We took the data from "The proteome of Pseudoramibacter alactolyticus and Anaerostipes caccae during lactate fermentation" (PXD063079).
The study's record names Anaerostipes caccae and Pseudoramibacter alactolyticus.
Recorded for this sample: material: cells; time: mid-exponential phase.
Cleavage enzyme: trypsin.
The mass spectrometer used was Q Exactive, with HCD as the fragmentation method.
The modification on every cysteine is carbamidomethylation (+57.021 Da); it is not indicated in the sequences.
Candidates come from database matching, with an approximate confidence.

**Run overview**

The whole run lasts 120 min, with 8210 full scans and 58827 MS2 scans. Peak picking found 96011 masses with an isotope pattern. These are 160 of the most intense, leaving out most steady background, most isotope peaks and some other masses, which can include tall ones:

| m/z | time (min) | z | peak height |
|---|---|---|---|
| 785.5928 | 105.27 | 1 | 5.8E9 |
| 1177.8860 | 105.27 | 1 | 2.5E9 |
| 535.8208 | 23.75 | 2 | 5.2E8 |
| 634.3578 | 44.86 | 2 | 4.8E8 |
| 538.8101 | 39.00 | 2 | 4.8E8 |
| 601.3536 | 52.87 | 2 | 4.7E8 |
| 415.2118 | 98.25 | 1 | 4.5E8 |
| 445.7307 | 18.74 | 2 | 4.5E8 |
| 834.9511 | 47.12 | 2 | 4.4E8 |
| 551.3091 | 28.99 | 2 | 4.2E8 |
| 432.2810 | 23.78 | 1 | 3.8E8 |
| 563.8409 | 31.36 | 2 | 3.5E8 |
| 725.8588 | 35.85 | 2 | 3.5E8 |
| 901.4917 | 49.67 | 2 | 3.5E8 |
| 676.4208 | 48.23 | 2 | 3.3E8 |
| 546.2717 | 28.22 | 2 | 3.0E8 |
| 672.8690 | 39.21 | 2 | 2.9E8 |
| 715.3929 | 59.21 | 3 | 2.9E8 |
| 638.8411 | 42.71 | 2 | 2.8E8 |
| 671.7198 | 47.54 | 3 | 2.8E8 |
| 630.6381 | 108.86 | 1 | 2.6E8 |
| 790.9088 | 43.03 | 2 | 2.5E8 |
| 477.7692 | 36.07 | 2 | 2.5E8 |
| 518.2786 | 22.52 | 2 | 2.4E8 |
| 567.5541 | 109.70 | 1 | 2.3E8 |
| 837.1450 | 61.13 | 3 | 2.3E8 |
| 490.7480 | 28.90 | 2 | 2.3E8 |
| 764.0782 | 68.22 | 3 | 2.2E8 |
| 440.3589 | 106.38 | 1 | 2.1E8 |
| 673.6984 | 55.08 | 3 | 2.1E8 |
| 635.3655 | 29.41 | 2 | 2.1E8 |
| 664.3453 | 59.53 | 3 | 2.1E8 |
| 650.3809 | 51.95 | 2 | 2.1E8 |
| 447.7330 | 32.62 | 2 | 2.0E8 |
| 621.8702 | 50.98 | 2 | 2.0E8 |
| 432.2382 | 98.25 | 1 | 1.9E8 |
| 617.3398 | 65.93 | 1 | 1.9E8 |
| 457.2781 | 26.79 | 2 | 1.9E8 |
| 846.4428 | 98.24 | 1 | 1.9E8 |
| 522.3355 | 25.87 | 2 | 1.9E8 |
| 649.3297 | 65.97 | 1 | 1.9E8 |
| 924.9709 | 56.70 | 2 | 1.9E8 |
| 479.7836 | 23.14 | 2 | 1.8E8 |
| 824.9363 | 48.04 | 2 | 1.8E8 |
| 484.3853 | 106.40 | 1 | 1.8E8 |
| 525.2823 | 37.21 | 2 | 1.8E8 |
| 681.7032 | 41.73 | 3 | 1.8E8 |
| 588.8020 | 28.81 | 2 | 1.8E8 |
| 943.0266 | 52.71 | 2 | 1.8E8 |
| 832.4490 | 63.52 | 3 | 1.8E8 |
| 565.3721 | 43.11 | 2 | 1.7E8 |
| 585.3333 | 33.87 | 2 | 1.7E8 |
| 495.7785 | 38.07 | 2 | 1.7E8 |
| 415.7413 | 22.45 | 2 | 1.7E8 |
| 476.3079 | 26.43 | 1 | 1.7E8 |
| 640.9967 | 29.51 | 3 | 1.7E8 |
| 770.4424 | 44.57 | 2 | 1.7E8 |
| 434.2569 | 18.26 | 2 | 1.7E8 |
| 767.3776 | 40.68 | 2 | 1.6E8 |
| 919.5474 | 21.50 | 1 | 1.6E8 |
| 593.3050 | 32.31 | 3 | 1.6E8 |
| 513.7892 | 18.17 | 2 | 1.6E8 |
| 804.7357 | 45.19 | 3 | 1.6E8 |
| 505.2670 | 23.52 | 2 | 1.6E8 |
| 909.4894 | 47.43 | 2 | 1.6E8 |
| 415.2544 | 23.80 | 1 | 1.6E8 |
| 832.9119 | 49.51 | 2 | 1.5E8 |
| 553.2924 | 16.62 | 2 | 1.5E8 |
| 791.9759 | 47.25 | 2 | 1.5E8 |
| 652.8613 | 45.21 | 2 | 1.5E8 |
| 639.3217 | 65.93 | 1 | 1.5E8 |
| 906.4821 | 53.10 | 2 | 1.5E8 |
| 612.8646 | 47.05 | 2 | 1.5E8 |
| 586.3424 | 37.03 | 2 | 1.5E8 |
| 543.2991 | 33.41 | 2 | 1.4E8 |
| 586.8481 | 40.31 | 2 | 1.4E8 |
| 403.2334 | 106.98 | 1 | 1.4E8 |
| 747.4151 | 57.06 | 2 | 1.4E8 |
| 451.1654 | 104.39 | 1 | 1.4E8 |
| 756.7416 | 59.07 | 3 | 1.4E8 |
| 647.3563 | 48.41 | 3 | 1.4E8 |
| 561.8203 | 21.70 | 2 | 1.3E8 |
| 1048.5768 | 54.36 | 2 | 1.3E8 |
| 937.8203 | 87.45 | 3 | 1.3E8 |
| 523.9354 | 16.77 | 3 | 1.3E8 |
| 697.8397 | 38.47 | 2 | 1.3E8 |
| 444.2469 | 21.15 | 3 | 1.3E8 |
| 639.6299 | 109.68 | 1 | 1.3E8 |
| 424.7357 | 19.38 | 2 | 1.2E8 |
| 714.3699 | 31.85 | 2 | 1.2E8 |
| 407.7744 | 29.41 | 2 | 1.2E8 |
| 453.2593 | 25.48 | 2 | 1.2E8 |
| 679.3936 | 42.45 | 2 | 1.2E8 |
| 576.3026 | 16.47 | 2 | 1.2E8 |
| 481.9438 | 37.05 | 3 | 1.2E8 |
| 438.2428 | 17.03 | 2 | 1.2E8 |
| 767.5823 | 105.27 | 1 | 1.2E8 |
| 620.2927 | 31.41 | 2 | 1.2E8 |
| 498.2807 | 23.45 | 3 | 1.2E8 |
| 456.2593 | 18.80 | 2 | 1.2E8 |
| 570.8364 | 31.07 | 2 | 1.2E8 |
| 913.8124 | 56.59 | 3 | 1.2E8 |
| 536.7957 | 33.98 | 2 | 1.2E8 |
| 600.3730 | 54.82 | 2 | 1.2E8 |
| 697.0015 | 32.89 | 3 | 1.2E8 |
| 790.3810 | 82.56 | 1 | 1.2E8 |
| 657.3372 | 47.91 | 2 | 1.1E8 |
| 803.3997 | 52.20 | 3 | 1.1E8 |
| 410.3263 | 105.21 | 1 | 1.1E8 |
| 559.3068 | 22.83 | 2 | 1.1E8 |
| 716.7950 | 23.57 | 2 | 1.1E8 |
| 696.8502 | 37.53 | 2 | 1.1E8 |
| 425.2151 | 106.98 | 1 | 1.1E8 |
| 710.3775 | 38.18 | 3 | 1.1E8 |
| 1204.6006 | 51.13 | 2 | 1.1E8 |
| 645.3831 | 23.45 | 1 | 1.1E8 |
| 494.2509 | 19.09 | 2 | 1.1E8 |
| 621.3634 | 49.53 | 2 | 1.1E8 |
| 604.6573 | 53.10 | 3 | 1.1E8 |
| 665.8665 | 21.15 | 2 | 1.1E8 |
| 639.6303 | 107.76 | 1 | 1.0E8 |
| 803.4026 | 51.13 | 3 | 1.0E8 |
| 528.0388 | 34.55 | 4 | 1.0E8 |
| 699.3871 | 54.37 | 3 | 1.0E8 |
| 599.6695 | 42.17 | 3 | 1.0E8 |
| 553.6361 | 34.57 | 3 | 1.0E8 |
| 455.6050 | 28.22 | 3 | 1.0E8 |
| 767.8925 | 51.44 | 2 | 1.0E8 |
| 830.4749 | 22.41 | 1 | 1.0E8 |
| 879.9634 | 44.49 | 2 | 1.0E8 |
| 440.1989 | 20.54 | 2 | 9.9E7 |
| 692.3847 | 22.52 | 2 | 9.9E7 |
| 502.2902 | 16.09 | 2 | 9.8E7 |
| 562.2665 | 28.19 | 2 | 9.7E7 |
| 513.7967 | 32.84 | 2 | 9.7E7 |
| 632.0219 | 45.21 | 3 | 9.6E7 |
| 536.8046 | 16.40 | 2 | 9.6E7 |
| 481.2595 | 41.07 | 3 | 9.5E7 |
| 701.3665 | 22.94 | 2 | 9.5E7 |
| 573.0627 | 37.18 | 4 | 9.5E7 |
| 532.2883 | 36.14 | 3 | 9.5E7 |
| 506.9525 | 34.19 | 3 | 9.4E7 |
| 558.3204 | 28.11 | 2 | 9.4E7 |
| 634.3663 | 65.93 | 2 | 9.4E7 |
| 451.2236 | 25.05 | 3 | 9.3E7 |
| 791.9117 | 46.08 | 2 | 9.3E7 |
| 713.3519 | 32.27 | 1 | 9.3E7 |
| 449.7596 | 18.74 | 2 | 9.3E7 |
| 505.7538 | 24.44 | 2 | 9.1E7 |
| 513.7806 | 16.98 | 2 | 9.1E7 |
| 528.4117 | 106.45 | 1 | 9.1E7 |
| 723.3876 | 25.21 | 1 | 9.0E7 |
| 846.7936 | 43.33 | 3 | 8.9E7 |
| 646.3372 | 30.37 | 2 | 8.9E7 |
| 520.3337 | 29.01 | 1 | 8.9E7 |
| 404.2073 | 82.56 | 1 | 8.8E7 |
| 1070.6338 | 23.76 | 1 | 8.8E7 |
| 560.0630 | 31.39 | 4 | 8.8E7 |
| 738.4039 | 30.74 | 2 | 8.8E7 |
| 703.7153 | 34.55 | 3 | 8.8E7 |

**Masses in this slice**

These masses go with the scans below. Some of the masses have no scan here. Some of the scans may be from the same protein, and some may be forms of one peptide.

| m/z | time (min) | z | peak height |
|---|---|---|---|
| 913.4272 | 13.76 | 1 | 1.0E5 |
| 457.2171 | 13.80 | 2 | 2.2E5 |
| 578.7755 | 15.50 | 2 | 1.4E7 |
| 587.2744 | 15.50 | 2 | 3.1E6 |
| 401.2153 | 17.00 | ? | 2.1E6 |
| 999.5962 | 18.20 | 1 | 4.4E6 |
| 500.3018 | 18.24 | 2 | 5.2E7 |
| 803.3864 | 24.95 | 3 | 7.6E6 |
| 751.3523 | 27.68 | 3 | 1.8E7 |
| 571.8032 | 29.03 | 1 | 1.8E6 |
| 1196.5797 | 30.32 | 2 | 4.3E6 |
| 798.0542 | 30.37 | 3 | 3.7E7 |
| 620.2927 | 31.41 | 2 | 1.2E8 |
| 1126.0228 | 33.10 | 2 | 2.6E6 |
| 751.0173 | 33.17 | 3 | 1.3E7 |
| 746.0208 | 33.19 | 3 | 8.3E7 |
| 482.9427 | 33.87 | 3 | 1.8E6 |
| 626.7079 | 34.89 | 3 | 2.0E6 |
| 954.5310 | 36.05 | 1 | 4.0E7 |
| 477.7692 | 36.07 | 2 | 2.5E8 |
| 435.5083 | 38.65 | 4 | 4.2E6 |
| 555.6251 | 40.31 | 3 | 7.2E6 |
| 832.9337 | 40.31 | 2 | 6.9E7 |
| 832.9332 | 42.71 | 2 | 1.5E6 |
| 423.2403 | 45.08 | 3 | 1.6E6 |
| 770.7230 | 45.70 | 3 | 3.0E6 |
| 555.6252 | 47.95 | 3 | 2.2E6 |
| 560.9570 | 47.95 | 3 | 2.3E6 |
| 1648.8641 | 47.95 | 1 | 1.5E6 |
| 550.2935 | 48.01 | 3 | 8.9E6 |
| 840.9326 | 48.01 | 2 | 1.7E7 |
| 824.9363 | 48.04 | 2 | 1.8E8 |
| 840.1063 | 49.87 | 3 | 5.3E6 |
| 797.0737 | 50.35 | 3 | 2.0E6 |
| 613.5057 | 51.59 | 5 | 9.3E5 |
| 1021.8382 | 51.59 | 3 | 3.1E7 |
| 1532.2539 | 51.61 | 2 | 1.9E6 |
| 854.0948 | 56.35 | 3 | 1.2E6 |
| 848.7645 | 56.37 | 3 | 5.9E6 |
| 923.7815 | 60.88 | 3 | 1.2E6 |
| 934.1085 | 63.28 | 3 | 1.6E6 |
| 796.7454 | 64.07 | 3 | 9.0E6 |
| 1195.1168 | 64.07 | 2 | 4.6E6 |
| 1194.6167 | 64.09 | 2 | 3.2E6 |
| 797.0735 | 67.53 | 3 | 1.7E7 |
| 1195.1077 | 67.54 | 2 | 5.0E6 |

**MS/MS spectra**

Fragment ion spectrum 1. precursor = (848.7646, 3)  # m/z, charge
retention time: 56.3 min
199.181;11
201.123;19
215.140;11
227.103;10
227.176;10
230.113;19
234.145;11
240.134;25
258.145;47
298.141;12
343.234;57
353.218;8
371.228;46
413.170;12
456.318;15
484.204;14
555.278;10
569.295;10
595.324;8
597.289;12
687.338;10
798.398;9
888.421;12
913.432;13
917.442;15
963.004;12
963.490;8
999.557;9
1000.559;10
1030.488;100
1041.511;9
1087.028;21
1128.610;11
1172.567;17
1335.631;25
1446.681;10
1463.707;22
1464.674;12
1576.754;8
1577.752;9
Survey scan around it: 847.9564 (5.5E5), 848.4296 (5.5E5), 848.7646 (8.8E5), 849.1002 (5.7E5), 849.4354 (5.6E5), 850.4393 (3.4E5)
Fragment annotation: int. II-CO (199.18), b2 (201.12), int. PE (227.10), int. II (227.18), y2 (234.15), b3-H2O (240.13), b3 (258.15), int. PEA (298.14), a4 (343.23), b4-H2O (353.22), b4 (371.23), int. PEAD (413.17), int. PEADA (484.20), y5 (555.28), int. PEADAI (597.29), y8 (798.40), y9 (913.43), y17++ (917.44), y19++ (1030.49), y10 (1041.51), y20++ (1087.03), y11 (1172.57), y12 (1335.63), y13-NH3 (1446.68), y13 (1463.71), y14 (1576.75), y14 iso1 (1577.75)
Candidates, best first:
1) LSGIIPEADAIQYMKDAATASYSK picked at isotope +1 (almost certain)

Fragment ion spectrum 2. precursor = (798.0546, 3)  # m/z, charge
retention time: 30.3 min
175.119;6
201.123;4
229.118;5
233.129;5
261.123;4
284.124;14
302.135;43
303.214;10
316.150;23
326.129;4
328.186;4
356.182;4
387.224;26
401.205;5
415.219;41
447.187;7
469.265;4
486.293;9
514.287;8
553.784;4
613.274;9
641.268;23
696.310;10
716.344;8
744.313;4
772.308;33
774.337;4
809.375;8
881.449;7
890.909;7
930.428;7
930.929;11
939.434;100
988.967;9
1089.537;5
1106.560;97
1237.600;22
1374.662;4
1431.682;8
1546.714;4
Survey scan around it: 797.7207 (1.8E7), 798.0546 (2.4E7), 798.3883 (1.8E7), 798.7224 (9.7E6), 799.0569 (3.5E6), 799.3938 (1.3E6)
Fragment annotation: y1 (175.12), int. DL-CO (201.12), int. DL (229.12), int. PY-CO (233.13), int. PY (261.12), b3-H2O (284.12), b3 (302.14), y2 (303.21), int. SDL (316.15), int. GHM (326.13), int. DLV (328.19), a4 (387.22), b4 (415.22), int. PYAD (447.19), a5 (486.29), b5 (514.29), y10++ (553.78), int. PYADGH (641.27), y13++ (716.34), y15++ (809.38), y8 (881.45), y16++ (890.91), y17-H2O++ (930.43), y17-NH3++ (930.93), y17++ (939.43), y18++ (988.97), y10-NH3 (1089.54), y10 (1106.56), y11 (1237.60), y12 (1374.66), y13 (1431.68), y14 (1546.71)
Candidates, best first:
1) VSDLVPYADGHMPQGSAAYEKR picked at isotope +1 (almost certain)

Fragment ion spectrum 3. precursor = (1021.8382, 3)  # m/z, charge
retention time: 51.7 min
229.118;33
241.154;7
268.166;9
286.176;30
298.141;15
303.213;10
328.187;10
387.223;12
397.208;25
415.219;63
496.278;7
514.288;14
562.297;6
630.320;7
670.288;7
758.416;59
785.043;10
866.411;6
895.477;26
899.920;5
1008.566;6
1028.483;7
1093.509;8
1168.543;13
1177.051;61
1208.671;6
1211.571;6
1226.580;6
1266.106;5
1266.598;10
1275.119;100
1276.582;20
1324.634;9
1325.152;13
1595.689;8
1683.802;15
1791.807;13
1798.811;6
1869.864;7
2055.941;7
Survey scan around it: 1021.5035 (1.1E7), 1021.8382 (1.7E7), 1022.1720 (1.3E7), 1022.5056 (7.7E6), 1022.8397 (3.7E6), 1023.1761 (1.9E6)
Fragment annotation: int. VE (229.12), b3-H2O (268.17), b3 (286.18), int. PAE (298.14), y2 (303.21), int. VVE (328.19), a4 (387.22), b4-H2O (397.21), b4 (415.22), b5-H2O (496.28), b5 (514.29), y5 (562.30), int. PAEWAD (670.29), y7 (758.42), y8 (895.48), y16++ (899.92), y9 (1008.57), y18++ (1028.48), y21-NH3++ (1168.54), y21++ (1177.05), y11 (1208.67), y22++ (1226.58), y23-H2O++ (1266.11), y23-NH3++ (1266.60), y23++ (1275.12), y24++ (1324.63), y15 (1683.80), y16 (1798.81), y17 (1869.86), y18 (2055.94)
Candidates, best first:
1) SVVEVPVPAEWADCGEESLLHPVSGDRK picked at isotope +1 (almost certain)

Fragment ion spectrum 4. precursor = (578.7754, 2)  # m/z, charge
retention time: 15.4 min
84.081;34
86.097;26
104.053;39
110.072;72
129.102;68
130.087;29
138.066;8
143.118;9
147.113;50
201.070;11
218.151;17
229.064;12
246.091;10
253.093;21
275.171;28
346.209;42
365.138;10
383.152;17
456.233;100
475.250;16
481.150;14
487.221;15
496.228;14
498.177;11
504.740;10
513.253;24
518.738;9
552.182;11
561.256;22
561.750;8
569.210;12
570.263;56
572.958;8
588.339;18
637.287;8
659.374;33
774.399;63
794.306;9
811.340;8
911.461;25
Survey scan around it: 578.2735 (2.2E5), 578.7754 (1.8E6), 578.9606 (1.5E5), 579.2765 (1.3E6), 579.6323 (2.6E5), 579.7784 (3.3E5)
Fragment annotation: immonium K-NH3 (84.08), immonium L/I (86.10), immonium M (104.05), immonium H (110.07), y1-H2O (129.10), y1-NH3 (130.09), y1 (147.11), y2 (218.15), b2-NH3 (229.06), b2 (246.09), int. HD (253.09), y3 (275.17), y4 (346.21), b3-H2O (365.14), b3 (383.15), y9++ (456.23), y5 (475.25), b4-NH3 (481.15), b4 (498.18), y10-NH3++ (504.74), y10++ (513.25), b5-NH3 (552.18), b5 (569.21), p-NH3++ (570.26), y6 (588.34), y7 (659.37), y8 (774.40), b7-NH3 (794.31), b7 (811.34), y9 (911.46)
Candidates, best first:
1) MNHDAIEAGAK (almost certain)

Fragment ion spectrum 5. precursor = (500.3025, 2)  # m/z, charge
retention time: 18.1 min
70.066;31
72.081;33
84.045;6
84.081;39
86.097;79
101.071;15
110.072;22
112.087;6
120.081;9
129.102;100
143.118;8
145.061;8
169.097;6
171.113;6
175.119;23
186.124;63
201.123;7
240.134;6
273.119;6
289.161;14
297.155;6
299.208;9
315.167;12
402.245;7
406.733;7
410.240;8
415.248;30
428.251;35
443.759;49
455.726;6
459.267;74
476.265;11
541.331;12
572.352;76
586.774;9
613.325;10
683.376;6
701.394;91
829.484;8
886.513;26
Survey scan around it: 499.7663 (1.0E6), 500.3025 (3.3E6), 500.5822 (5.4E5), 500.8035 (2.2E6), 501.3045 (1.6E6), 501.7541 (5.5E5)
Fragment annotation: immonium E-H2O (84.05), immonium K-NH3 (84.08), immonium L/I (86.10), immonium R-NH3 (112.09), a2 (143.12), b2 (171.11), y1 (175.12), int. GK (186.12), y3 (289.16), int. GKE-H2O (297.16), b3 (299.21), int. GKE (315.17), y4 (402.25), y8-NH3++ (406.73), b4-H2O (410.24), y8++ (415.25), b4 (428.25), y9++ (443.76), y5 (459.27), b5 (541.33), y6 (572.35), y7 (701.39), y8 (829.48), y9 (886.51)
Candidates, best first:
1) IGKEIGLGGR (almost certain)

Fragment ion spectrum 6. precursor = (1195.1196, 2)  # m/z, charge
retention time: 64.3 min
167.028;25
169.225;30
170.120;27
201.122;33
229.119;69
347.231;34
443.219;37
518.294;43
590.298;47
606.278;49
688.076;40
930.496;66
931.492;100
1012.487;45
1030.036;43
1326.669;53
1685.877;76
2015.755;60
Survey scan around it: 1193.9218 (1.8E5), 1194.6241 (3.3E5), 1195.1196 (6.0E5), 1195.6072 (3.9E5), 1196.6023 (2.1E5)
Fragment annotation: a2 (201.12), b2 (229.12), y3 (347.23), b4 (443.22), y5 (518.29), b5 (606.28), y9 (930.50), y9 iso1 (931.49)
Candidates, best first:
1) DLVDYVNNIQNAVNGQIGNSLK picked at isotope +1 (about even)
2) DLVDYVNNIQNAVN[Deamidated]GQIGNSLK (less likely)
3) DLVDYVNNIQN[Deamidated]AVNGQIGNSLK (less likely)
The 1 Da shift has two readings: isotope or deamidation.

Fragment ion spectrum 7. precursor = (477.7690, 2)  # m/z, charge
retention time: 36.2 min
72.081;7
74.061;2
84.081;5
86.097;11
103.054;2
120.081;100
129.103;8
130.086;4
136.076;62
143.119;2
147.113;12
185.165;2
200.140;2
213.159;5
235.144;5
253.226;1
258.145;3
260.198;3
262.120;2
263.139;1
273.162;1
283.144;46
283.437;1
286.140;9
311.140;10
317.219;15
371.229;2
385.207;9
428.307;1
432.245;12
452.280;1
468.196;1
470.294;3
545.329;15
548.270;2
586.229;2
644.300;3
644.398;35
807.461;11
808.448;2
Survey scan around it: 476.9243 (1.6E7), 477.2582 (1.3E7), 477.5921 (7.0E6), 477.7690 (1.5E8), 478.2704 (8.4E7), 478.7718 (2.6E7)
Fragment annotation: immonium V (72.08), immonium K-NH3 (84.08), immonium L/I (86.10), immonium F (120.08), y1-H2O (129.10), y1-NH3 (130.09), immonium Y (136.08), y1 (147.11), int. VI-CO (185.17), int. VI (213.16), int. YV-CO (235.14), y2 (260.20), int. YV (263.14), a2 (283.14), int. IDG (286.14), b2 (311.14), y3 (317.22), int. VIDG (385.21), y4 (432.25), y5 (545.33), y6 (644.40), y7 (807.46)
Candidates, best first:
1) FYVIDGIK (almost certain)

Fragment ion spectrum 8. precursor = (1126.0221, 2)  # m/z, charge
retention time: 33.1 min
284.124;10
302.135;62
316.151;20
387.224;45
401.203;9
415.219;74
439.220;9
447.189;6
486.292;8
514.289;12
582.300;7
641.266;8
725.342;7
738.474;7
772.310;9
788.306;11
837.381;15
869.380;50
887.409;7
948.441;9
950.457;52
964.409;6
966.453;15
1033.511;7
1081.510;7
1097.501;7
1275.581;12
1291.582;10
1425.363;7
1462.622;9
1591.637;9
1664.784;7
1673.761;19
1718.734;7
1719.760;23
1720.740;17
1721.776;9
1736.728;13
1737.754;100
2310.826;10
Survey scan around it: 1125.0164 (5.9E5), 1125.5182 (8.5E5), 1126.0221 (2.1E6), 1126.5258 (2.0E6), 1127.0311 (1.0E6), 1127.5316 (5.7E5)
Fragment annotation: b3-H2O (284.12), b3 (302.14), int. SDL (316.15), a4 (387.22), b4 (415.22), y3 (439.22), int. PYAD (447.19), a5 (486.29), b5 (514.29), int. PYADGH (641.27), y7 (725.34), y16-CH4SO++ (837.38), y16++ (869.38), y9 (950.46), y18-H2O++ (966.45), y10 (1097.50), y12 (1291.58), y16-CH4SO (1673.76), y16-H2O (1719.76), y16-NH3 (1720.74), y16 (1737.75)
Candidates, best first:
1) VSDLVPYADGHM[Oxidation]PQGSAAYEK (highly likely)

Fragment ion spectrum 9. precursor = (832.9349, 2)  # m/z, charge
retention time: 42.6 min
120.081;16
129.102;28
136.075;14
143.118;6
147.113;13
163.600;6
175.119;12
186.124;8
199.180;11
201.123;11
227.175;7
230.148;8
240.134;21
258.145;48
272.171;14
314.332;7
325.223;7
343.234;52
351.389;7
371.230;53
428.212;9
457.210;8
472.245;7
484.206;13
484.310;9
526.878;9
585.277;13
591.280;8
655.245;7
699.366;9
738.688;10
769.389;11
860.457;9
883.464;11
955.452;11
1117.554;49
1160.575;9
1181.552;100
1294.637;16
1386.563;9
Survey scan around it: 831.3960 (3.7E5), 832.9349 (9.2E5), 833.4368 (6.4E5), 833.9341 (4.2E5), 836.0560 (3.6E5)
Fragment annotation: y1-H2O (129.10), immonium Y (136.08), y1 (147.11), int. II-CO (199.18), b2 (201.12), int. II (227.18), a3 (230.15), b3-H2O (240.13), b3 (258.15), a4 (343.23), b4 (371.23), int. DAIQ (428.21), y3 (457.21), int. PEADA (484.21), b5 (484.31), y4 (585.28), y10++ (591.28), y6 (769.39), y8 (955.45), y10-CH4SO (1117.55), y10 (1181.55), y11 (1294.64)
Candidates, best first:
1) LSGIIPEADAIQYM[Oxidation]K (almost certain)

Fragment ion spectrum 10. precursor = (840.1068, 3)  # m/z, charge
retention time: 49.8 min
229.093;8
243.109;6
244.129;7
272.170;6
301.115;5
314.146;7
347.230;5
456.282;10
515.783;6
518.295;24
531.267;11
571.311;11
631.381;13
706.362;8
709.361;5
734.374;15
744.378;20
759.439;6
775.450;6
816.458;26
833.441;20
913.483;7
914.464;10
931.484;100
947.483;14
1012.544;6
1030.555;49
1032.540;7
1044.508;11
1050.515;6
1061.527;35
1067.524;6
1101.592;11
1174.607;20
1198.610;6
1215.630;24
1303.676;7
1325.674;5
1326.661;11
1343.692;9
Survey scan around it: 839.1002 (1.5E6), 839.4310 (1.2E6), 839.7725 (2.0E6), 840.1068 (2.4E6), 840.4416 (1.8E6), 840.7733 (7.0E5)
Fragment annotation: int. NN (229.09), int. QN (243.11), b2 (244.13), int. N[Deamidated]GQ (301.12), int. QNA (314.15), y3 (347.23), b4 (456.28), y10++ (515.78), y5 (518.30), b9++ (531.27), b5 (571.31), y6 (631.38), b6 (734.37), b13++ (744.38), y7 (759.44), y8 (816.46), b7 (833.44), y9-H2O (913.48), y9-NH3 (914.46), y9 (931.48), b8 (947.48), y10-H2O (1012.54), y10 (1030.56), b9-NH3 (1044.51), b9 (1061.53), y11 (1101.59), b10 (1174.61), y12-NH3 (1198.61), y12 (1215.63), y13-H2O (1325.67), y13-NH3 (1326.66), y13 (1343.69)
Candidates, best first:
1) KDLVDYVNNIQNAVN[Deamidated]GQIGNSLK picked at isotope +1 (highly likely)

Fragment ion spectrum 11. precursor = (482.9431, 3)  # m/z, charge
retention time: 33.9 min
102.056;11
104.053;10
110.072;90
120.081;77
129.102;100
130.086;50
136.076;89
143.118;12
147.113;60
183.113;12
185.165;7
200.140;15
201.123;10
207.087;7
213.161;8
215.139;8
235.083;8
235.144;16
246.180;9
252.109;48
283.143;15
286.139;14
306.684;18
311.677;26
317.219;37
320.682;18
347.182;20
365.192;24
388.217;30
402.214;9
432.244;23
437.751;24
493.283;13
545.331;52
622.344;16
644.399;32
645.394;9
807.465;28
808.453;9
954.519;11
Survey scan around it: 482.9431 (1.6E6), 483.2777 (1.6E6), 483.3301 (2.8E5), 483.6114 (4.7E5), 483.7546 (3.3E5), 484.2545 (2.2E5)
Against scan 7, the neutral mass is about 492.28 Da heavier. The peaks in common include scan 7's y1, y3, y4, y5, y6 and y7.
Fragment annotation: immonium H (110.07), immonium F (120.08), y1-H2O (129.10), y1-NH3 (130.09), immonium Y (136.08), y1 (147.11), int. VI-CO (185.17), int. VI (213.16), b2-NH3 (235.08), b2 (252.11), int. IDG (286.14), b5-H2O++ (311.68), y3 (317.22), b5++ (320.68), b3-H2O (347.18), b3 (365.19), b6++ (402.21), y4 (432.24), b4 (493.28), y5 (545.33), b5-H2O (622.34), y6 (644.40), y7 (807.47), y8 (954.52)
Candidates, best first:
1) HNIKFYVIDGIK (almost certain)

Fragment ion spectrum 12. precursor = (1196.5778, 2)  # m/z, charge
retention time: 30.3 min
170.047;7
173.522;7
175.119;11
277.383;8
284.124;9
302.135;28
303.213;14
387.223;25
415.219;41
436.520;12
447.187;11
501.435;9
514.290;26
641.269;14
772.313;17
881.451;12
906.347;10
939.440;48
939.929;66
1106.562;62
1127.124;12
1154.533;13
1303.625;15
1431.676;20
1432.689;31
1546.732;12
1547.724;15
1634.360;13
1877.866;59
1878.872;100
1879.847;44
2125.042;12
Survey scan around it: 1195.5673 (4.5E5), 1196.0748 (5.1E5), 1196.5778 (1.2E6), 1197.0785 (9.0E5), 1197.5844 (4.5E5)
Fragment annotation: y1 (175.12), b3-H2O (284.12), b3 (302.14), y2 (303.21), a4 (387.22), b4 (415.22), int. PYAD (447.19), b5 (514.29), int. PYADGH (641.27), y8 (881.45), y17++ (939.44), y10 (1106.56), b11 (1154.53), y13 (1431.68), y13 iso1 (1432.69), y14 (1546.73), y14 iso1 (1547.72), y17 (1877.87), y17 iso1 (1878.87)
Candidates, best first:
1) VSDLVPYADGHMPQGSAAYEKR picked at isotope +1 (highly likely)

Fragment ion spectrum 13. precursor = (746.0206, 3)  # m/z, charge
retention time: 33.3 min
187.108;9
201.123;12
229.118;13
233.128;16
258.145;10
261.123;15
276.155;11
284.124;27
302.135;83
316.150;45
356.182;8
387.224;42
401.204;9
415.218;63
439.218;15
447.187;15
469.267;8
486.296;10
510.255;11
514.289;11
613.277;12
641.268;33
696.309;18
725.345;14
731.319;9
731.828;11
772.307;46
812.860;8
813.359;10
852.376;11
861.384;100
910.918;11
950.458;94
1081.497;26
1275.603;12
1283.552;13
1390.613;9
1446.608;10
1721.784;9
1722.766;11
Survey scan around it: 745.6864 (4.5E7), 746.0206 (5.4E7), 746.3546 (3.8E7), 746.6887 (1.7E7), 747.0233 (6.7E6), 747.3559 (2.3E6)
Fragment annotation: b2 (187.11), int. DL-CO (201.12), int. DL (229.12), int. PY-CO (233.13), y2-H2O (258.15), int. PY (261.12), y2 (276.16), b3-H2O (284.12), b3 (302.14), int. SDL (316.15), a4 (387.22), b4 (415.22), y3 (439.22), int. PYAD (447.19), a5 (486.30), y4 (510.26), b5 (514.29), int. PYADGH (641.27), y7 (725.35), y14++ (731.32), y14++ iso1 (731.83), y15++ (812.86), y15++ iso1 (813.36), y16-H2O++ (852.38), y16++ (861.38), y17++ (910.92), y9 (950.46), y10 (1081.50), y13 (1390.61), y16 (1721.78)
Candidates, best first:
1) VSDLVPYADGHMPQGSAAYEK picked at isotope +1 (almost certain)

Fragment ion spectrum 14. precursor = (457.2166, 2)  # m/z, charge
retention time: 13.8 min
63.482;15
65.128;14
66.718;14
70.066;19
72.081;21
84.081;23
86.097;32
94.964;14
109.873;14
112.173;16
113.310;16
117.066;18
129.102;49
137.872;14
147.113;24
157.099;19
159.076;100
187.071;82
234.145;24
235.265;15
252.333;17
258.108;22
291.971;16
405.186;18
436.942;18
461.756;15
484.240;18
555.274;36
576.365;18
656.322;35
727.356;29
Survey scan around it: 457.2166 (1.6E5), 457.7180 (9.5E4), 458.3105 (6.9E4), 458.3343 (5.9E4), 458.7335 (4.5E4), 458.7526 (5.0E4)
Fragment annotation: immonium K-NH3 (84.08), y1-H2O (129.10), y1 (147.11), a2 (159.08), b2 (187.07), y2 (234.15), b3 (258.11), y4 (484.24), y5 (555.27), y6 (656.32), y7 (727.36)
Candidates, best first:
1) DAATASYSK (almost certain)

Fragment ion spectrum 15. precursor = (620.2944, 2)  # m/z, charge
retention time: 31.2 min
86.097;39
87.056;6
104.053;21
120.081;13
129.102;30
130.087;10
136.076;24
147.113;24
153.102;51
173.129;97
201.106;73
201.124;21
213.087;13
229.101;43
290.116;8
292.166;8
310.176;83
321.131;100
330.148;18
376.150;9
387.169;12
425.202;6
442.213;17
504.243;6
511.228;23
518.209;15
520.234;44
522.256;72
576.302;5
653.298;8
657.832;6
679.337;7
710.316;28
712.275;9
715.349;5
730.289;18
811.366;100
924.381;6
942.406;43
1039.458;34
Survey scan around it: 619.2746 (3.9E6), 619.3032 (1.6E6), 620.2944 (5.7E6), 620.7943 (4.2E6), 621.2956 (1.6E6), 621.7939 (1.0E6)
Fragment annotation: immonium L/I (86.10), immonium M (104.05), y1-H2O (129.10), y1-NH3 (130.09), immonium Y (136.08), y1 (147.11), a2 (173.13), int. PM-CO (201.11), b2 (201.12), int. PD (213.09), int. PM (229.10), int. MTG (290.12), y2-H2O (292.17), y2 (310.18), int. PMT (330.15), int. PDY (376.15), int. PMTG (387.17), y3 (425.20), y4-H2O (504.24), y9-H2O++ (511.23), int. PMTGM (518.21), y9++ (520.23), y4 (522.26), y5 (653.30), y6 (710.32), y7 (811.37), y8 (942.41), y9 (1039.46)
Candidates, best first:
1) SLPMTGMPDYK (almost certain)

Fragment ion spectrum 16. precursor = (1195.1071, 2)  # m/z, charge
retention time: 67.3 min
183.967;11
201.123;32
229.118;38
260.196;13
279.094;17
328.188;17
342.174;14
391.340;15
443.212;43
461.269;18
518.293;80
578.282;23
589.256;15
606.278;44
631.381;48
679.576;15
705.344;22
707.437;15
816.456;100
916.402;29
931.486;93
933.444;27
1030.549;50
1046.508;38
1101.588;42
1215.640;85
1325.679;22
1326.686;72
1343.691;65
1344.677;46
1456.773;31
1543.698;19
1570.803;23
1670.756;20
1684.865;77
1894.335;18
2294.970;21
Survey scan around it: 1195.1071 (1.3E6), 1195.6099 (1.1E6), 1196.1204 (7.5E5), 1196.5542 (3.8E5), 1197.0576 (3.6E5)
Fragment annotation: a2 (201.12), b2 (229.12), y2 (260.20), b3 (328.19), int. NNI (342.17), b4 (443.21), y4 (461.27), y5 (518.29), a5 (578.28), b5 (606.28), y6 (631.38), b6 (705.34), y8 (816.46), b8-NH3 (916.40), y9 (931.49), b8 (933.44), y10 (1030.55), b9 (1046.51), y11 (1101.59), y12 (1215.64), y13-H2O (1325.68), y13 (1343.69), y14 (1456.77), y15 (1570.80), y16 (1684.87)
Candidates, best first:
1) DLVDYVNNIQNAVN[Deamidated]GQIGNSLK (almost certain)

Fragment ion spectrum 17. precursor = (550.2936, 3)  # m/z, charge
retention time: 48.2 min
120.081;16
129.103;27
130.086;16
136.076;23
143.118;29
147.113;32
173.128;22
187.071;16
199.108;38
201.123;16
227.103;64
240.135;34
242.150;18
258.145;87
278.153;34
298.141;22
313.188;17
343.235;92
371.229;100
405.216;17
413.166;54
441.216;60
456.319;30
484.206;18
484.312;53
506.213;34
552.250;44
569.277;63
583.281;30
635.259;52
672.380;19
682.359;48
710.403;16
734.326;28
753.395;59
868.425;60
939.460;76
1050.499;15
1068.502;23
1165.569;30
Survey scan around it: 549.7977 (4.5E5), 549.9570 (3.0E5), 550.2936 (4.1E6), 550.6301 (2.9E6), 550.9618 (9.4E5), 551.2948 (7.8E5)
Against scan 9, the neutral mass is about 16.00 Da lighter. Shared peaks include scan 9's b2, b3, b4, b5 and y1. Moved by the same mass, divided by the ion's charge: that scan's y3 to 441.22, y4 to 569.28, y6 to 753.40, y8 to 939.46, y10++ to 583.28.
Fragment annotation: y1-H2O (129.10), y1-NH3 (130.09), immonium Y (136.08), y1 (147.11), a2 (173.13), int. AD (187.07), int. PE-CO (199.11), b2 (201.12), int. PE (227.10), b3-H2O (240.14), int. IQ (242.15), b3 (258.15), y2 (278.15), int. PEA (298.14), int. AIQ (313.19), a4 (343.24), b4 (371.23), int. IQY (405.22), int. PEAD (413.17), y3 (441.22), a5 (456.32), int. PEADA (484.21), b5 (484.31), y4-NH3 (552.25), y4 (569.28), y10++ (583.28), y5 (682.36), b7 (710.40), y6 (753.40), y7 (868.43), y8 (939.46), y9-H2O (1050.50), y9 (1068.50)
Candidates, best first:
1) LSGIIPEADAIQYMK (almost certain)

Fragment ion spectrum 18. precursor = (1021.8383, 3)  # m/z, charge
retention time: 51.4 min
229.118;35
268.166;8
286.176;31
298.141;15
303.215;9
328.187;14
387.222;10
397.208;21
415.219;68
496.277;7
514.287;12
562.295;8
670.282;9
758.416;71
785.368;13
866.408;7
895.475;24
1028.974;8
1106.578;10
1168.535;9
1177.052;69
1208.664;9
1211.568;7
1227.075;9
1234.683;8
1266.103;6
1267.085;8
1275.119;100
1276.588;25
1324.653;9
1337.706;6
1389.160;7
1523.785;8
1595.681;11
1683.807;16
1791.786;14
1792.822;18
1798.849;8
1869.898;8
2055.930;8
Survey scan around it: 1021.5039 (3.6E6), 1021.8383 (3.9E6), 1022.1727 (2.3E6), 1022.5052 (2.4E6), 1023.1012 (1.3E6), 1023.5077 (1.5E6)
Fragment annotation: int. VE (229.12), b3-H2O (268.17), b3 (286.18), int. PAE (298.14), y2 (303.22), int. VVE (328.19), a4 (387.22), b4-H2O (397.21), b4 (415.22), b5-H2O (496.28), b5 (514.29), y5 (562.30), int. PAEWAD (670.28), y7 (758.42), y8 (895.48), y21-NH3++ (1168.54), y21++ (1177.05), y11 (1208.66), y23-H2O++ (1266.10), y23++ (1275.12), y24++ (1324.65), y12 (1337.71), y25++ (1389.16), y14 (1523.79), y15 (1683.81), y16 (1798.85), y17 (1869.90), y18 (2055.93)
Candidates, best first:
1) SVVEVPVPAEWADCGEESLLHPVSGDRK picked at isotope +1 (almost certain)

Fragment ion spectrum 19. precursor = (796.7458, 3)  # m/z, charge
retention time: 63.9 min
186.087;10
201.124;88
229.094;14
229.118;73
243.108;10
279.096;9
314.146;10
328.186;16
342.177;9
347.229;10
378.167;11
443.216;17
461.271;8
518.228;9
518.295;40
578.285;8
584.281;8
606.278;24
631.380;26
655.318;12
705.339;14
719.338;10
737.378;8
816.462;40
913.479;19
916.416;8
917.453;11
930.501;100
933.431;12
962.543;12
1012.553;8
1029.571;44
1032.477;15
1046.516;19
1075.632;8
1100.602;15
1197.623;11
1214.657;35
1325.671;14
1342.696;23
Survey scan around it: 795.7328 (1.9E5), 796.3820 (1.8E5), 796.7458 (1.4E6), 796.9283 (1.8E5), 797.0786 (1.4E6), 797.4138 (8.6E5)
Against scan 16, the neutral mass is about 0.98 Da lighter. Shared peaks include scan 16's b5, b6, b8, b9, y4, y5, y6 and y8. Shifted by that mass: that scan's y9 to 930.50, y10 to 1029.57, y11 to 1100.60, y12 to 1214.66, y13 to 1342.70.
Fragment annotation: int. NA (186.09), a2 (201.12), int. NN (229.09), b2 (229.12), int. QN (243.11), int. DY (279.10), int. QNA (314.15), b3 (328.19), int. NNI (342.18), y3 (347.23), int. VDY (378.17), b4 (443.22), y4 (461.27), y5 (518.30), a5 (578.29), b5 (606.28), y6 (631.38), b6 (705.34), y8 (816.46), y9-NH3 (913.48), b8-NH3 (916.42), y9 (930.50), b8 (933.43), y10-NH3 (1012.55), y10 (1029.57), b9 (1046.52), y11 (1100.60), y12-NH3 (1197.62), y12 (1214.66), y13-NH3 (1325.67), y13 (1342.70)
Candidates, best first:
1) DLVDYVNNIQNAVNGQIGNSLK (almost certain)

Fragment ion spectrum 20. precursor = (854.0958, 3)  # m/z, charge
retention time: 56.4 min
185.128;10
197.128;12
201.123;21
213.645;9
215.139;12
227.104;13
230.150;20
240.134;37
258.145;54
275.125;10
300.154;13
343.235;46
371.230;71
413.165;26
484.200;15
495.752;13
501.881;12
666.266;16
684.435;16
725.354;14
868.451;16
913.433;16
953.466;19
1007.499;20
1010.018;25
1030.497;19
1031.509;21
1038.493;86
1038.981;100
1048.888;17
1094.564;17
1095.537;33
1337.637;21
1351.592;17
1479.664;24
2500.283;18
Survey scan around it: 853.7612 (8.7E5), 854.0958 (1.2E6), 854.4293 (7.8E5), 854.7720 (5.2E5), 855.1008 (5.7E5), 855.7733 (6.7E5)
Fragment annotation: b2 (201.12), a3 (230.15), b3-H2O (240.13), b3 (258.15), int. DAI (300.15), a4 (343.24), b4 (371.23), int. PEAD (413.17), y9 (913.43), y19++ (1038.49), y13 (1479.66)
Candidates, best first:
1) LSGIIPEADAIQYM[Oxidation]KDAATASYSK picked at isotope +1 (highly likely)

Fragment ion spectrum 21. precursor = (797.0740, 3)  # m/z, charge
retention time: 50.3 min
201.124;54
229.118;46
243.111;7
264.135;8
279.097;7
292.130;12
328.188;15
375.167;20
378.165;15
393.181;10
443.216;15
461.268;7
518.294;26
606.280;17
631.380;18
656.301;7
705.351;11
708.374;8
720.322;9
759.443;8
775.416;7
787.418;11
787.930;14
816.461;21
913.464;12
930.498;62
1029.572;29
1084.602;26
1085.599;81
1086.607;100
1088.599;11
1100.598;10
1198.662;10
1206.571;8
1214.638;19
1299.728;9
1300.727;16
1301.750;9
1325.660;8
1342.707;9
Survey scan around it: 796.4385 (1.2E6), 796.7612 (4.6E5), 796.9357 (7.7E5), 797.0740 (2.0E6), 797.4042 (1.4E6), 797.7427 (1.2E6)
Fragment annotation: a2 (201.12), b2 (229.12), int. QN (243.11), int. DY (279.10), b3 (328.19), int. VDY (378.17), b4 (443.22), y4 (461.27), y5 (518.29), b5 (606.28), y6 (631.38), b6 (705.35), y7 (759.44), y8 (816.46), y9-NH3 (913.46), y9 (930.50), y10 (1029.57), y11 (1100.60), y12 (1214.64), y13 (1342.71)
Candidates, best first:
1) DLVDYVN[Deamidated]NIQNAVNGQIGNSLK (about even)
2) DLVDYVNN[Deamidated]IQNAVNGQIGNSLK (about even)
Localization is not certain.

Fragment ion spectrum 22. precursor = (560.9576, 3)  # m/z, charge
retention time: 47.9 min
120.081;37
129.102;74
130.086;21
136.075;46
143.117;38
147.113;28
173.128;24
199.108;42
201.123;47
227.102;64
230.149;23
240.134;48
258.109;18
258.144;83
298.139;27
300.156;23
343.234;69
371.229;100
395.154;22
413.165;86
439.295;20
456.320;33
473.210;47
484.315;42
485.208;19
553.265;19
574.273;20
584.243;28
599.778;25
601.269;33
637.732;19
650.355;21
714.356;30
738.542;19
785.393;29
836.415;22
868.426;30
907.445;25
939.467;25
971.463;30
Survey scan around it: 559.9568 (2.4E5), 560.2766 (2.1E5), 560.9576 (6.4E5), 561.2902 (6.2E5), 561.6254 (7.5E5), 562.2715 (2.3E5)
Relative to scan 17, this peptide measures about 31.99 Da heavier. The peaks in common include that scan's b2, b3, b4, b5 and y1. Shifted by that mass: scan 17's y3 to 473.21, y4 to 601.27, y5 to 714.36, y6 to 785.39, y8 to 971.46.
Fragment annotation: y1-H2O (129.10), y1-NH3 (130.09), immonium Y (136.08), y1 (147.11), a2 (173.13), int. PE-CO (199.11), b2 (201.12), int. PE (227.10), a3 (230.15), b3-H2O (240.13), int. ADA (258.11), b3 (258.14), int. PEA (298.14), int. DAI (300.16), a4 (343.23), b4 (371.23), int. PEAD (413.17), a5 (456.32), y3 (473.21), b5 (484.32), y4-NH3 (584.24), y4 (601.27), y5 (714.36), y6 (785.39), y8 (971.46)
Candidates, best first:
1) LSGIIPEADAIQYM[Dioxidation]K (highly likely)

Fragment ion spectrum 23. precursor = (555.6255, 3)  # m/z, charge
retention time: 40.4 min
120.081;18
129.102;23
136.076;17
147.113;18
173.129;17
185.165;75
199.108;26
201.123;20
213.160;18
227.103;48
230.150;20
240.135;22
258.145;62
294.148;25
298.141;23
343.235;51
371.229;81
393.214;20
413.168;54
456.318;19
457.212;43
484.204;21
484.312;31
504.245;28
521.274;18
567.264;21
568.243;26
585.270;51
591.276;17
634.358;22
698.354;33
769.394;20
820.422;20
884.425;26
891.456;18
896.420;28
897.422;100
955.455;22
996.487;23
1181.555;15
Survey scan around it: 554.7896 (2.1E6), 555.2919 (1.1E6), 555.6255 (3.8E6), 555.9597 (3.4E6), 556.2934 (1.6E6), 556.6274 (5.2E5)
The same neutral mass as scan 9, at another charge, but 2 min earlier. Recurring here: that scan's b5, y1, y3, y4, y6, y8, y10 and y10++.
Fragment annotation: y1-H2O (129.10), immonium Y (136.08), y1 (147.11), a2 (173.13), int. PE-CO (199.11), b2 (201.12), int. PE (227.10), a3 (230.15), b3-H2O (240.14), b3 (258.15), y2 (294.15), int. PEA (298.14), a4 (343.24), b4 (371.23), y3-CH4SO (393.21), int. PEAD (413.17), a5 (456.32), y3 (457.21), int. PEADA (484.20), b5 (484.31), y4-CH4SO (521.27), y4-NH3 (568.24), y4 (585.27), y10++ (591.28), y5-CH4SO (634.36), y5 (698.35), y6 (769.39), y7-CH4SO (820.42), y7 (884.43), y8-CH4SO (891.46), y8 (955.46), y10 (1181.56)
Candidates, best first:
1) LSGIIPEADAIQYM[Oxidation]K (almost certain)

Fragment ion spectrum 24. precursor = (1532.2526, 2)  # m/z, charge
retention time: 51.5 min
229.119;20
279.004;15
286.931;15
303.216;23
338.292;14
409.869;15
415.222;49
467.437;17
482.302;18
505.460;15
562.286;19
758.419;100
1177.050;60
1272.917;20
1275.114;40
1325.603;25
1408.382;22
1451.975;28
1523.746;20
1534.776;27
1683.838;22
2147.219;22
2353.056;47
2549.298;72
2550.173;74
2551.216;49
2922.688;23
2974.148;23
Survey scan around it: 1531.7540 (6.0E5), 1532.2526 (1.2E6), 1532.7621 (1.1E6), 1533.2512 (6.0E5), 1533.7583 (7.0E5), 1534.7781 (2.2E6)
Fragment annotation: int. VE (229.12), y2 (303.22), b4 (415.22), y5 (562.29), y7 (758.42), y21++ (1177.05), y23++ (1275.11), y15 (1683.84), y21 (2353.06)
Candidates, best first:
1) SVVEVPVPAEWADCGEESLLHPVSGDRK picked at isotope +1 (highly likely)

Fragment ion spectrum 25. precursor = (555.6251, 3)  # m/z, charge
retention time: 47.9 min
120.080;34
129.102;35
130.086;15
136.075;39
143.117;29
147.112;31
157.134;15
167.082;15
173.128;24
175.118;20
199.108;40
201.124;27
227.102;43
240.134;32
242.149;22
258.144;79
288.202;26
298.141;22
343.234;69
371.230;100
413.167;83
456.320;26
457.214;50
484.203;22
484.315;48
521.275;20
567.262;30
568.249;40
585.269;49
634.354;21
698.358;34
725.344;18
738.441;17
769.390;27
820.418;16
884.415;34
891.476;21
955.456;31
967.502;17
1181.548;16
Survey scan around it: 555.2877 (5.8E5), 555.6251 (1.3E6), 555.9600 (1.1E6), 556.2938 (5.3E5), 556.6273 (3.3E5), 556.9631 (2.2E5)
The same precursor as scan 23, but 8 min later. Shared peaks include that scan's y1, y3, y4, y5, y6, y7, y8 and y10.
Fragment annotation: y1-H2O (129.10), y1-NH3 (130.09), immonium Y (136.08), y1 (147.11), a2 (173.13), int. PE-CO (199.11), b2 (201.12), int. PE (227.10), b3-H2O (240.13), int. IQ (242.15), b3 (258.14), int. PEA (298.14), a4 (343.23), b4 (371.23), int. PEAD (413.17), a5 (456.32), y3 (457.21), int. PEADA (484.20), b5 (484.32), y4-CH4SO (521.28), y4-H2O (567.26), y4-NH3 (568.25), y4 (585.27), y5-CH4SO (634.35), y5 (698.36), y6 (769.39), y7-CH4SO (820.42), y7 (884.42), y8 (955.46), b10 (967.50), y10 (1181.55)
Candidates, best first:
1) LSGIIPEADAIQYM[Oxidation]K (almost certain)

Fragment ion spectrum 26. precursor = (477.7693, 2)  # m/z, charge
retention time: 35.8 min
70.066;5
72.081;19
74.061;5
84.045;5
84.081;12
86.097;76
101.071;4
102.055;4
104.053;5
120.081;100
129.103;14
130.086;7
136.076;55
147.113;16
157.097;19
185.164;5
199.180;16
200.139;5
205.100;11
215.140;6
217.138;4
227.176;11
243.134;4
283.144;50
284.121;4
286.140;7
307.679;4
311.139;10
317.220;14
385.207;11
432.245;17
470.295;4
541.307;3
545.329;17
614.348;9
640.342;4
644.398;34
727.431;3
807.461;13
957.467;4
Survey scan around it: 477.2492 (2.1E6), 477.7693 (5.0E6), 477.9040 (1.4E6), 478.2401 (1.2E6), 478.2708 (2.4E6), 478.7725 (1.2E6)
The same precursor as scan 7 and at about the same time. The peaks in common include scan 7's b2, y1, y3, y4, y5, y6 and y7.
Fragment annotation: immonium V (72.08), immonium K-NH3 (84.08), immonium L/I (86.10), immonium F (120.08), y1-H2O (129.10), y1-NH3 (130.09), immonium Y (136.08), y1 (147.11), a2 (283.14), int. IDG (286.14), b2 (311.14), y3 (317.22), int. VIDG (385.21), y4 (432.25), y5 (545.33), y6 (644.40), y7 (807.46)
Candidates, best first:
1) FYVIDGIK (almost certain)

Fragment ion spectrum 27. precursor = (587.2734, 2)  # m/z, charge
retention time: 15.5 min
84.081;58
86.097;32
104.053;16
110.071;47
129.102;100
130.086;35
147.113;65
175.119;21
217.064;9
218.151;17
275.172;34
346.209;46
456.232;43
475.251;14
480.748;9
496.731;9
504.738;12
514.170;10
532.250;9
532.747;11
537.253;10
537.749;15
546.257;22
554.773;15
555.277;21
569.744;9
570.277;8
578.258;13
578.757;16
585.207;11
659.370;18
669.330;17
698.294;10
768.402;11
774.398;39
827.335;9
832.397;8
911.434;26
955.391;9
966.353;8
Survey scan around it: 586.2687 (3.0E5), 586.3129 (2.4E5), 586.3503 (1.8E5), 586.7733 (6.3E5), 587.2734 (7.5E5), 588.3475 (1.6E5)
Fragment annotation: immonium K-NH3 (84.08), immonium L/I (86.10), immonium M (104.05), immonium H (110.07), y1-H2O (129.10), y1-NH3 (130.09), y1 (147.11), y2 (218.15), y3 (275.17), y4 (346.21), y9++ (456.23), y5 (475.25), y10-NH3++ (504.74), b4 (514.17), p-CH4SO++ (554.77), p-CH4SO++ iso1 (555.28), p-NH3++ (578.26), p-NH3++ iso1 (578.76), b5 (585.21), y7 (659.37), b6 (698.29), y8 (774.40), b7 (827.34), b9 (955.39)
Candidates, best first:
1) M[Oxidation]NHDAIEAGAK picked at isotope +1 (almost certain)

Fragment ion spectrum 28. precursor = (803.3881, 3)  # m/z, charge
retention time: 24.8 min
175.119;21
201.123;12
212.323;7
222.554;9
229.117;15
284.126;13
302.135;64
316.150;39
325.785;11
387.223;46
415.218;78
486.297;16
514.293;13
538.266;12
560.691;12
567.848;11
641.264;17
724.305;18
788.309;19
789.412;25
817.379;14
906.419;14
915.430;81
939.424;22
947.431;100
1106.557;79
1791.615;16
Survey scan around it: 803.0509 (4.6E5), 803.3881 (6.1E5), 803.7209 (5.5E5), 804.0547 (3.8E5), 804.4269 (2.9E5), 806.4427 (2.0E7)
Fragment annotation: y1 (175.12), int. DL-CO (201.12), int. DL (229.12), b3-H2O (284.13), b3 (302.14), int. SDL (316.15), a4 (387.22), b4 (415.22), b5 (514.29), int. PYADGH (641.26), y15++ (817.38), y17-CH4SO++ (915.43), y17++ (947.43), y10 (1106.56)
Candidates, best first:
1) VSDLVPYADGHM[Oxidation]PQGSAAYEKR picked at isotope +1 (more likely than not)
2) VSDLVPYADGH[Oxidation]MPQGSAAYEKR picked at isotope +1 (less likely)
Localization is not certain.

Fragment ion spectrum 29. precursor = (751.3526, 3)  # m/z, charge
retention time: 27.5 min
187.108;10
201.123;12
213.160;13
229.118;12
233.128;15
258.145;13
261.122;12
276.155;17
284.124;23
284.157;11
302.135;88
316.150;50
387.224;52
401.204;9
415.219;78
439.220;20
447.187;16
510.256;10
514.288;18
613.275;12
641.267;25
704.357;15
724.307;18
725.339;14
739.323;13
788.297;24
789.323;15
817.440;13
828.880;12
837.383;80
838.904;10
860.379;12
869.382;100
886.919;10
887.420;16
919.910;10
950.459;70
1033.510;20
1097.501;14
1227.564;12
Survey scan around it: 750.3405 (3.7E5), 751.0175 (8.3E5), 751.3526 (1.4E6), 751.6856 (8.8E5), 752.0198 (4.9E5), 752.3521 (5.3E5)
Fragment annotation: b2 (187.11), int. DL-CO (201.12), int. LV (213.16), int. DL (229.12), int. PY-CO (233.13), y2-H2O (258.15), int. PY (261.12), y2 (276.16), b3-H2O (284.12), b3 (302.14), int. SDL (316.15), a4 (387.22), b4 (415.22), y3 (439.22), int. PYAD (447.19), y4 (510.26), b5 (514.29), int. PYADGH (641.27), y14++ (739.32), y16-CH4SO++ (837.38), y16-H2O++ (860.38), y16++ (869.38), y9 (950.46), y10 (1097.50)
Candidates, best first:
1) VSDLVPYADGHM[Oxidation]PQGSAAYEK picked at isotope +1 (highly likely)

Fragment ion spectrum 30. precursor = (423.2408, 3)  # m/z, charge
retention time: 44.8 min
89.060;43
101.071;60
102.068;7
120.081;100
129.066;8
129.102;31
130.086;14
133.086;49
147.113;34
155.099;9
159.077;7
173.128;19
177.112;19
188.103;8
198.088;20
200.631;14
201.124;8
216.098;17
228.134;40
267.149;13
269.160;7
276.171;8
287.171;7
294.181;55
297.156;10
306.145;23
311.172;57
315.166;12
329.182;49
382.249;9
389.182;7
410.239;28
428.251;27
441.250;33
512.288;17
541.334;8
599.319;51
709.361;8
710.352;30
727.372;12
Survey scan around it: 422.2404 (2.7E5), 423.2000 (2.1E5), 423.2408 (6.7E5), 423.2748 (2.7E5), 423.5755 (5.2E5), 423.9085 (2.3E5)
Fragment annotation: immonium Q (101.07), immonium F (120.08), y1-H2O (129.10), y1-NH3 (130.09), y1 (147.11), int. SA (159.08), int. TV-CO (173.13), int. NT-CO (188.10), int. NT-H2O (198.09), int. TV (201.12), int. NT (216.10), b2 (228.13), y2-H2O (276.17), y2 (294.18), int. NTV-H2O (297.16), int. SAF (306.15), b3-H2O (311.17), int. NTV (315.17), b3 (329.18), b4-H2O (410.24), b4 (428.25), y3 (441.25), y4 (512.29), b5 (541.33), y5 (599.32), y6-H2O (709.36), y6-NH3 (710.35), y6 (727.37)
Candidates, best first:
1) INTVLQSAFFK (almost certain)

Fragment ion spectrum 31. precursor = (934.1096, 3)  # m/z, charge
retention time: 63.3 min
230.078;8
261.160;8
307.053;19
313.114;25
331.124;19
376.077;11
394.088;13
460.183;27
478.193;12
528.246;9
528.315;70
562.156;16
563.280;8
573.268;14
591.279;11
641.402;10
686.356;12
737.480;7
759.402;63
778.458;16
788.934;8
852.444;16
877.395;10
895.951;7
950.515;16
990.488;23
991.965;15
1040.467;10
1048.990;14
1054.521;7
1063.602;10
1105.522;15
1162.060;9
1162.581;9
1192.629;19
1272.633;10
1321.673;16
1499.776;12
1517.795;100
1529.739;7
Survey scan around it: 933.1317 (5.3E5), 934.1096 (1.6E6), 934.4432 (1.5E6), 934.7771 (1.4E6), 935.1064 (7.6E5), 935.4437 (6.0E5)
Fragment annotation: b3 (230.08), int. FL (261.16), b4-H2O (313.11), b4 (331.12), b5-H2O (460.18), b5 (478.19), y5 (528.32), a6 (563.28), b6-H2O (573.27), b6 (591.28), y6 (641.40), b7-H2O (686.36), y14++ (759.40), y7 (778.46), y9 (950.52), y17++ (991.97), y18-NH3++ (1040.47), y18++ (1048.99), y10 (1063.60), y19++ (1105.52), y20++ (1162.06), y11 (1192.63), y12 (1321.67), y14-H2O (1499.78), y14 (1517.80)
Candidates, best first:
1) DGGTFLLNCSW[Dioxidation]PVEEIGDHLPGQVK (more likely than not)

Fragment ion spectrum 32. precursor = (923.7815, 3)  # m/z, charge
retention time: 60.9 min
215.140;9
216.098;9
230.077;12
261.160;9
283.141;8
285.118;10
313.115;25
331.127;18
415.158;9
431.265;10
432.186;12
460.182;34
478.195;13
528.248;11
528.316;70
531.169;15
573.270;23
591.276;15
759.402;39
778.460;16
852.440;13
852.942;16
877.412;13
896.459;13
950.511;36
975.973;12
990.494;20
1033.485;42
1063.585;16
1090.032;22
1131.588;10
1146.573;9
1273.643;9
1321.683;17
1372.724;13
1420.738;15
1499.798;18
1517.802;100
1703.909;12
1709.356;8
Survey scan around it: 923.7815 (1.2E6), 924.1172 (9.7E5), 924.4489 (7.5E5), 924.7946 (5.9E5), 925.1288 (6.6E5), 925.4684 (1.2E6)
Fragment annotation: int. GGT (216.10), b3 (230.08), int. FL (261.16), int. PGQ (283.14), b4-H2O (313.12), b4 (331.13), y4 (431.27), b5-H2O (460.18), b5 (478.20), y5 (528.32), b6-H2O (573.27), b6 (591.28), y14++ (759.40), y7 (778.46), y15++ (852.44), y15++ iso1 (852.94), y9 (950.51), y17++ (975.97), y18++ (1033.49), y10 (1063.59), y19++ (1090.03), y20++ (1146.57), y12 (1321.68), y13 (1420.74), y14-H2O (1499.80), y14 (1517.80), y15 (1703.91)
Candidates, best first:
1) DGGTFLLN[Deamidated]CSWPVEEIGDHLPGQVK (almost certain)

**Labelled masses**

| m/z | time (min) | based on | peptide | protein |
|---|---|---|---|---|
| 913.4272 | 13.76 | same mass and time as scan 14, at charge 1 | DAATASYSK | nifJ |
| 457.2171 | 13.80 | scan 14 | DAATASYSK | nifJ |
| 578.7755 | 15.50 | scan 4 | MNHDAIEAGAK | nifJ |
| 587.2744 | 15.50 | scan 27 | M[Oxidation]NHDAIEAGAK picked at isotope +1 | nifJ |
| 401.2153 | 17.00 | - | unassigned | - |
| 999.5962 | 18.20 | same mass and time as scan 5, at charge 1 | IGKEIGLGGR | nifJ |
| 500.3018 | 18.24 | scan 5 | IGKEIGLGGR | nifJ |
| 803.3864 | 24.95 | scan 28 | VSDLVPYADGHM[Oxidation]PQGSAAYEKR picked at isotope +1 (site uncertain) | nifJ |
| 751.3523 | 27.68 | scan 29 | VSDLVPYADGHM[Oxidation]PQGSAAYEK picked at isotope +1 | nifJ |
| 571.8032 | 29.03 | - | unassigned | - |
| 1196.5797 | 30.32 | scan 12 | VSDLVPYADGHMPQGSAAYEKR picked at isotope +1 | nifJ |
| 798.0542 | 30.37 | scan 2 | VSDLVPYADGHMPQGSAAYEKR picked at isotope +1 | nifJ |
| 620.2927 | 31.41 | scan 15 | SLPMTGMPDYK | nifJ |
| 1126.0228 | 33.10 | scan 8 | VSDLVPYADGHM[Oxidation]PQGSAAYEK | nifJ |
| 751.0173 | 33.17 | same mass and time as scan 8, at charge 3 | VSDLVPYADGHM[Oxidation]PQGSAAYEK | nifJ |
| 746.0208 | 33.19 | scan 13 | VSDLVPYADGHMPQGSAAYEK picked at isotope +1 | nifJ |
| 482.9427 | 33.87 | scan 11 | HNIKFYVIDGIK | nifJ |
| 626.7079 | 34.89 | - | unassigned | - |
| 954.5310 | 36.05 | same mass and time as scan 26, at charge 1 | FYVIDGIK | nifJ |
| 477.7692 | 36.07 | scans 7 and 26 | FYVIDGIK | nifJ |
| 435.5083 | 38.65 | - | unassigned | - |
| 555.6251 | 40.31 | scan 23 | LSGIIPEADAIQYM[Oxidation]K | nifJ |
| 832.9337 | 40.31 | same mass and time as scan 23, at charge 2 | LSGIIPEADAIQYM[Oxidation]K | nifJ |
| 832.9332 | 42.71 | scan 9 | LSGIIPEADAIQYM[Oxidation]K | nifJ |
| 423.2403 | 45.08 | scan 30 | INTVLQSAFFK | nifJ |
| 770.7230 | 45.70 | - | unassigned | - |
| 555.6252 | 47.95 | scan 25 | LSGIIPEADAIQYM[Oxidation]K | nifJ |
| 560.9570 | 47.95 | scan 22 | LSGIIPEADAIQYM[Dioxidation]K | nifJ |
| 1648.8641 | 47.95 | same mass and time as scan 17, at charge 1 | LSGIIPEADAIQYMK | nifJ |
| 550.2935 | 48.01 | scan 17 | LSGIIPEADAIQYMK | nifJ |
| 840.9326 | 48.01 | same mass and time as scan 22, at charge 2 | LSGIIPEADAIQYM[Dioxidation]K | nifJ |
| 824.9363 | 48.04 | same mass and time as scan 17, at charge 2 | LSGIIPEADAIQYMK | nifJ |
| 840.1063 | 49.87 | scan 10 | KDLVDYVNNIQNAVN[Deamidated]GQIGNSLK picked at isotope +1 | nifJ |
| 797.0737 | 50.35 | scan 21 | DLVDYVN[Deamidated]NIQNAVNGQIGNSLK (site uncertain) | nifJ |
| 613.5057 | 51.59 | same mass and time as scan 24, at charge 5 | SVVEVPVPAEWADCGEESLLHPVSGDRK picked at isotope +1 | nifJ |
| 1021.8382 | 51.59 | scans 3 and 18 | SVVEVPVPAEWADCGEESLLHPVSGDRK picked at isotope +1 | nifJ |
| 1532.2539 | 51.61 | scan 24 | SVVEVPVPAEWADCGEESLLHPVSGDRK picked at isotope +1 | nifJ |
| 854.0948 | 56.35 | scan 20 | LSGIIPEADAIQYM[Oxidation]KDAATASYSK picked at isotope +1 | nifJ |
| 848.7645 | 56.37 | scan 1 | LSGIIPEADAIQYMKDAATASYSK picked at isotope +1 | nifJ |
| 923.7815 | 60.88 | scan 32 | DGGTFLLN[Deamidated]CSWPVEEIGDHLPGQVK | nifJ |
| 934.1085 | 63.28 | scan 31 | DGGTFLLNCSW[Dioxidation]PVEEIGDHLPGQVK (uncertain) | nifJ, if the peptide is right |
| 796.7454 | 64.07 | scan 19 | DLVDYVNNIQNAVNGQIGNSLK | nifJ |
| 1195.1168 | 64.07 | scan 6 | DLVDYVNNIQNAVNGQIGNSLK picked at isotope +1 (uncertain) | nifJ |
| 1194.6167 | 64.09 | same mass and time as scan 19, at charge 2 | DLVDYVNNIQNAVNGQIGNSLK | nifJ |
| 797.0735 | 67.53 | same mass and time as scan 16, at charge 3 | DLVDYVNNIQNAVN[Deamidated]GQIGNSLK | nifJ |
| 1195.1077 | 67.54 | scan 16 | DLVDYVNNIQNAVN[Deamidated]GQIGNSLK | nifJ |

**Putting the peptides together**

- Scans 1, 2, 3, 4, 5, 6, 7, 8, 9, 10, 11, 12, 13, 14, 15, 16, 17, 18, 19, 20, 21, 22, 23, 24, 25, 26, 27, 28, 29, 30 and 32: 15 peptides of Pyruvate:ferredoxin oxidoreductase (nifJ, B0MBA7, Anaerostipes caccae). These scans cover residues 502-526, 532-588, 596-678 and 726-736 of its 1174 residues. Scan 31 may belong here too.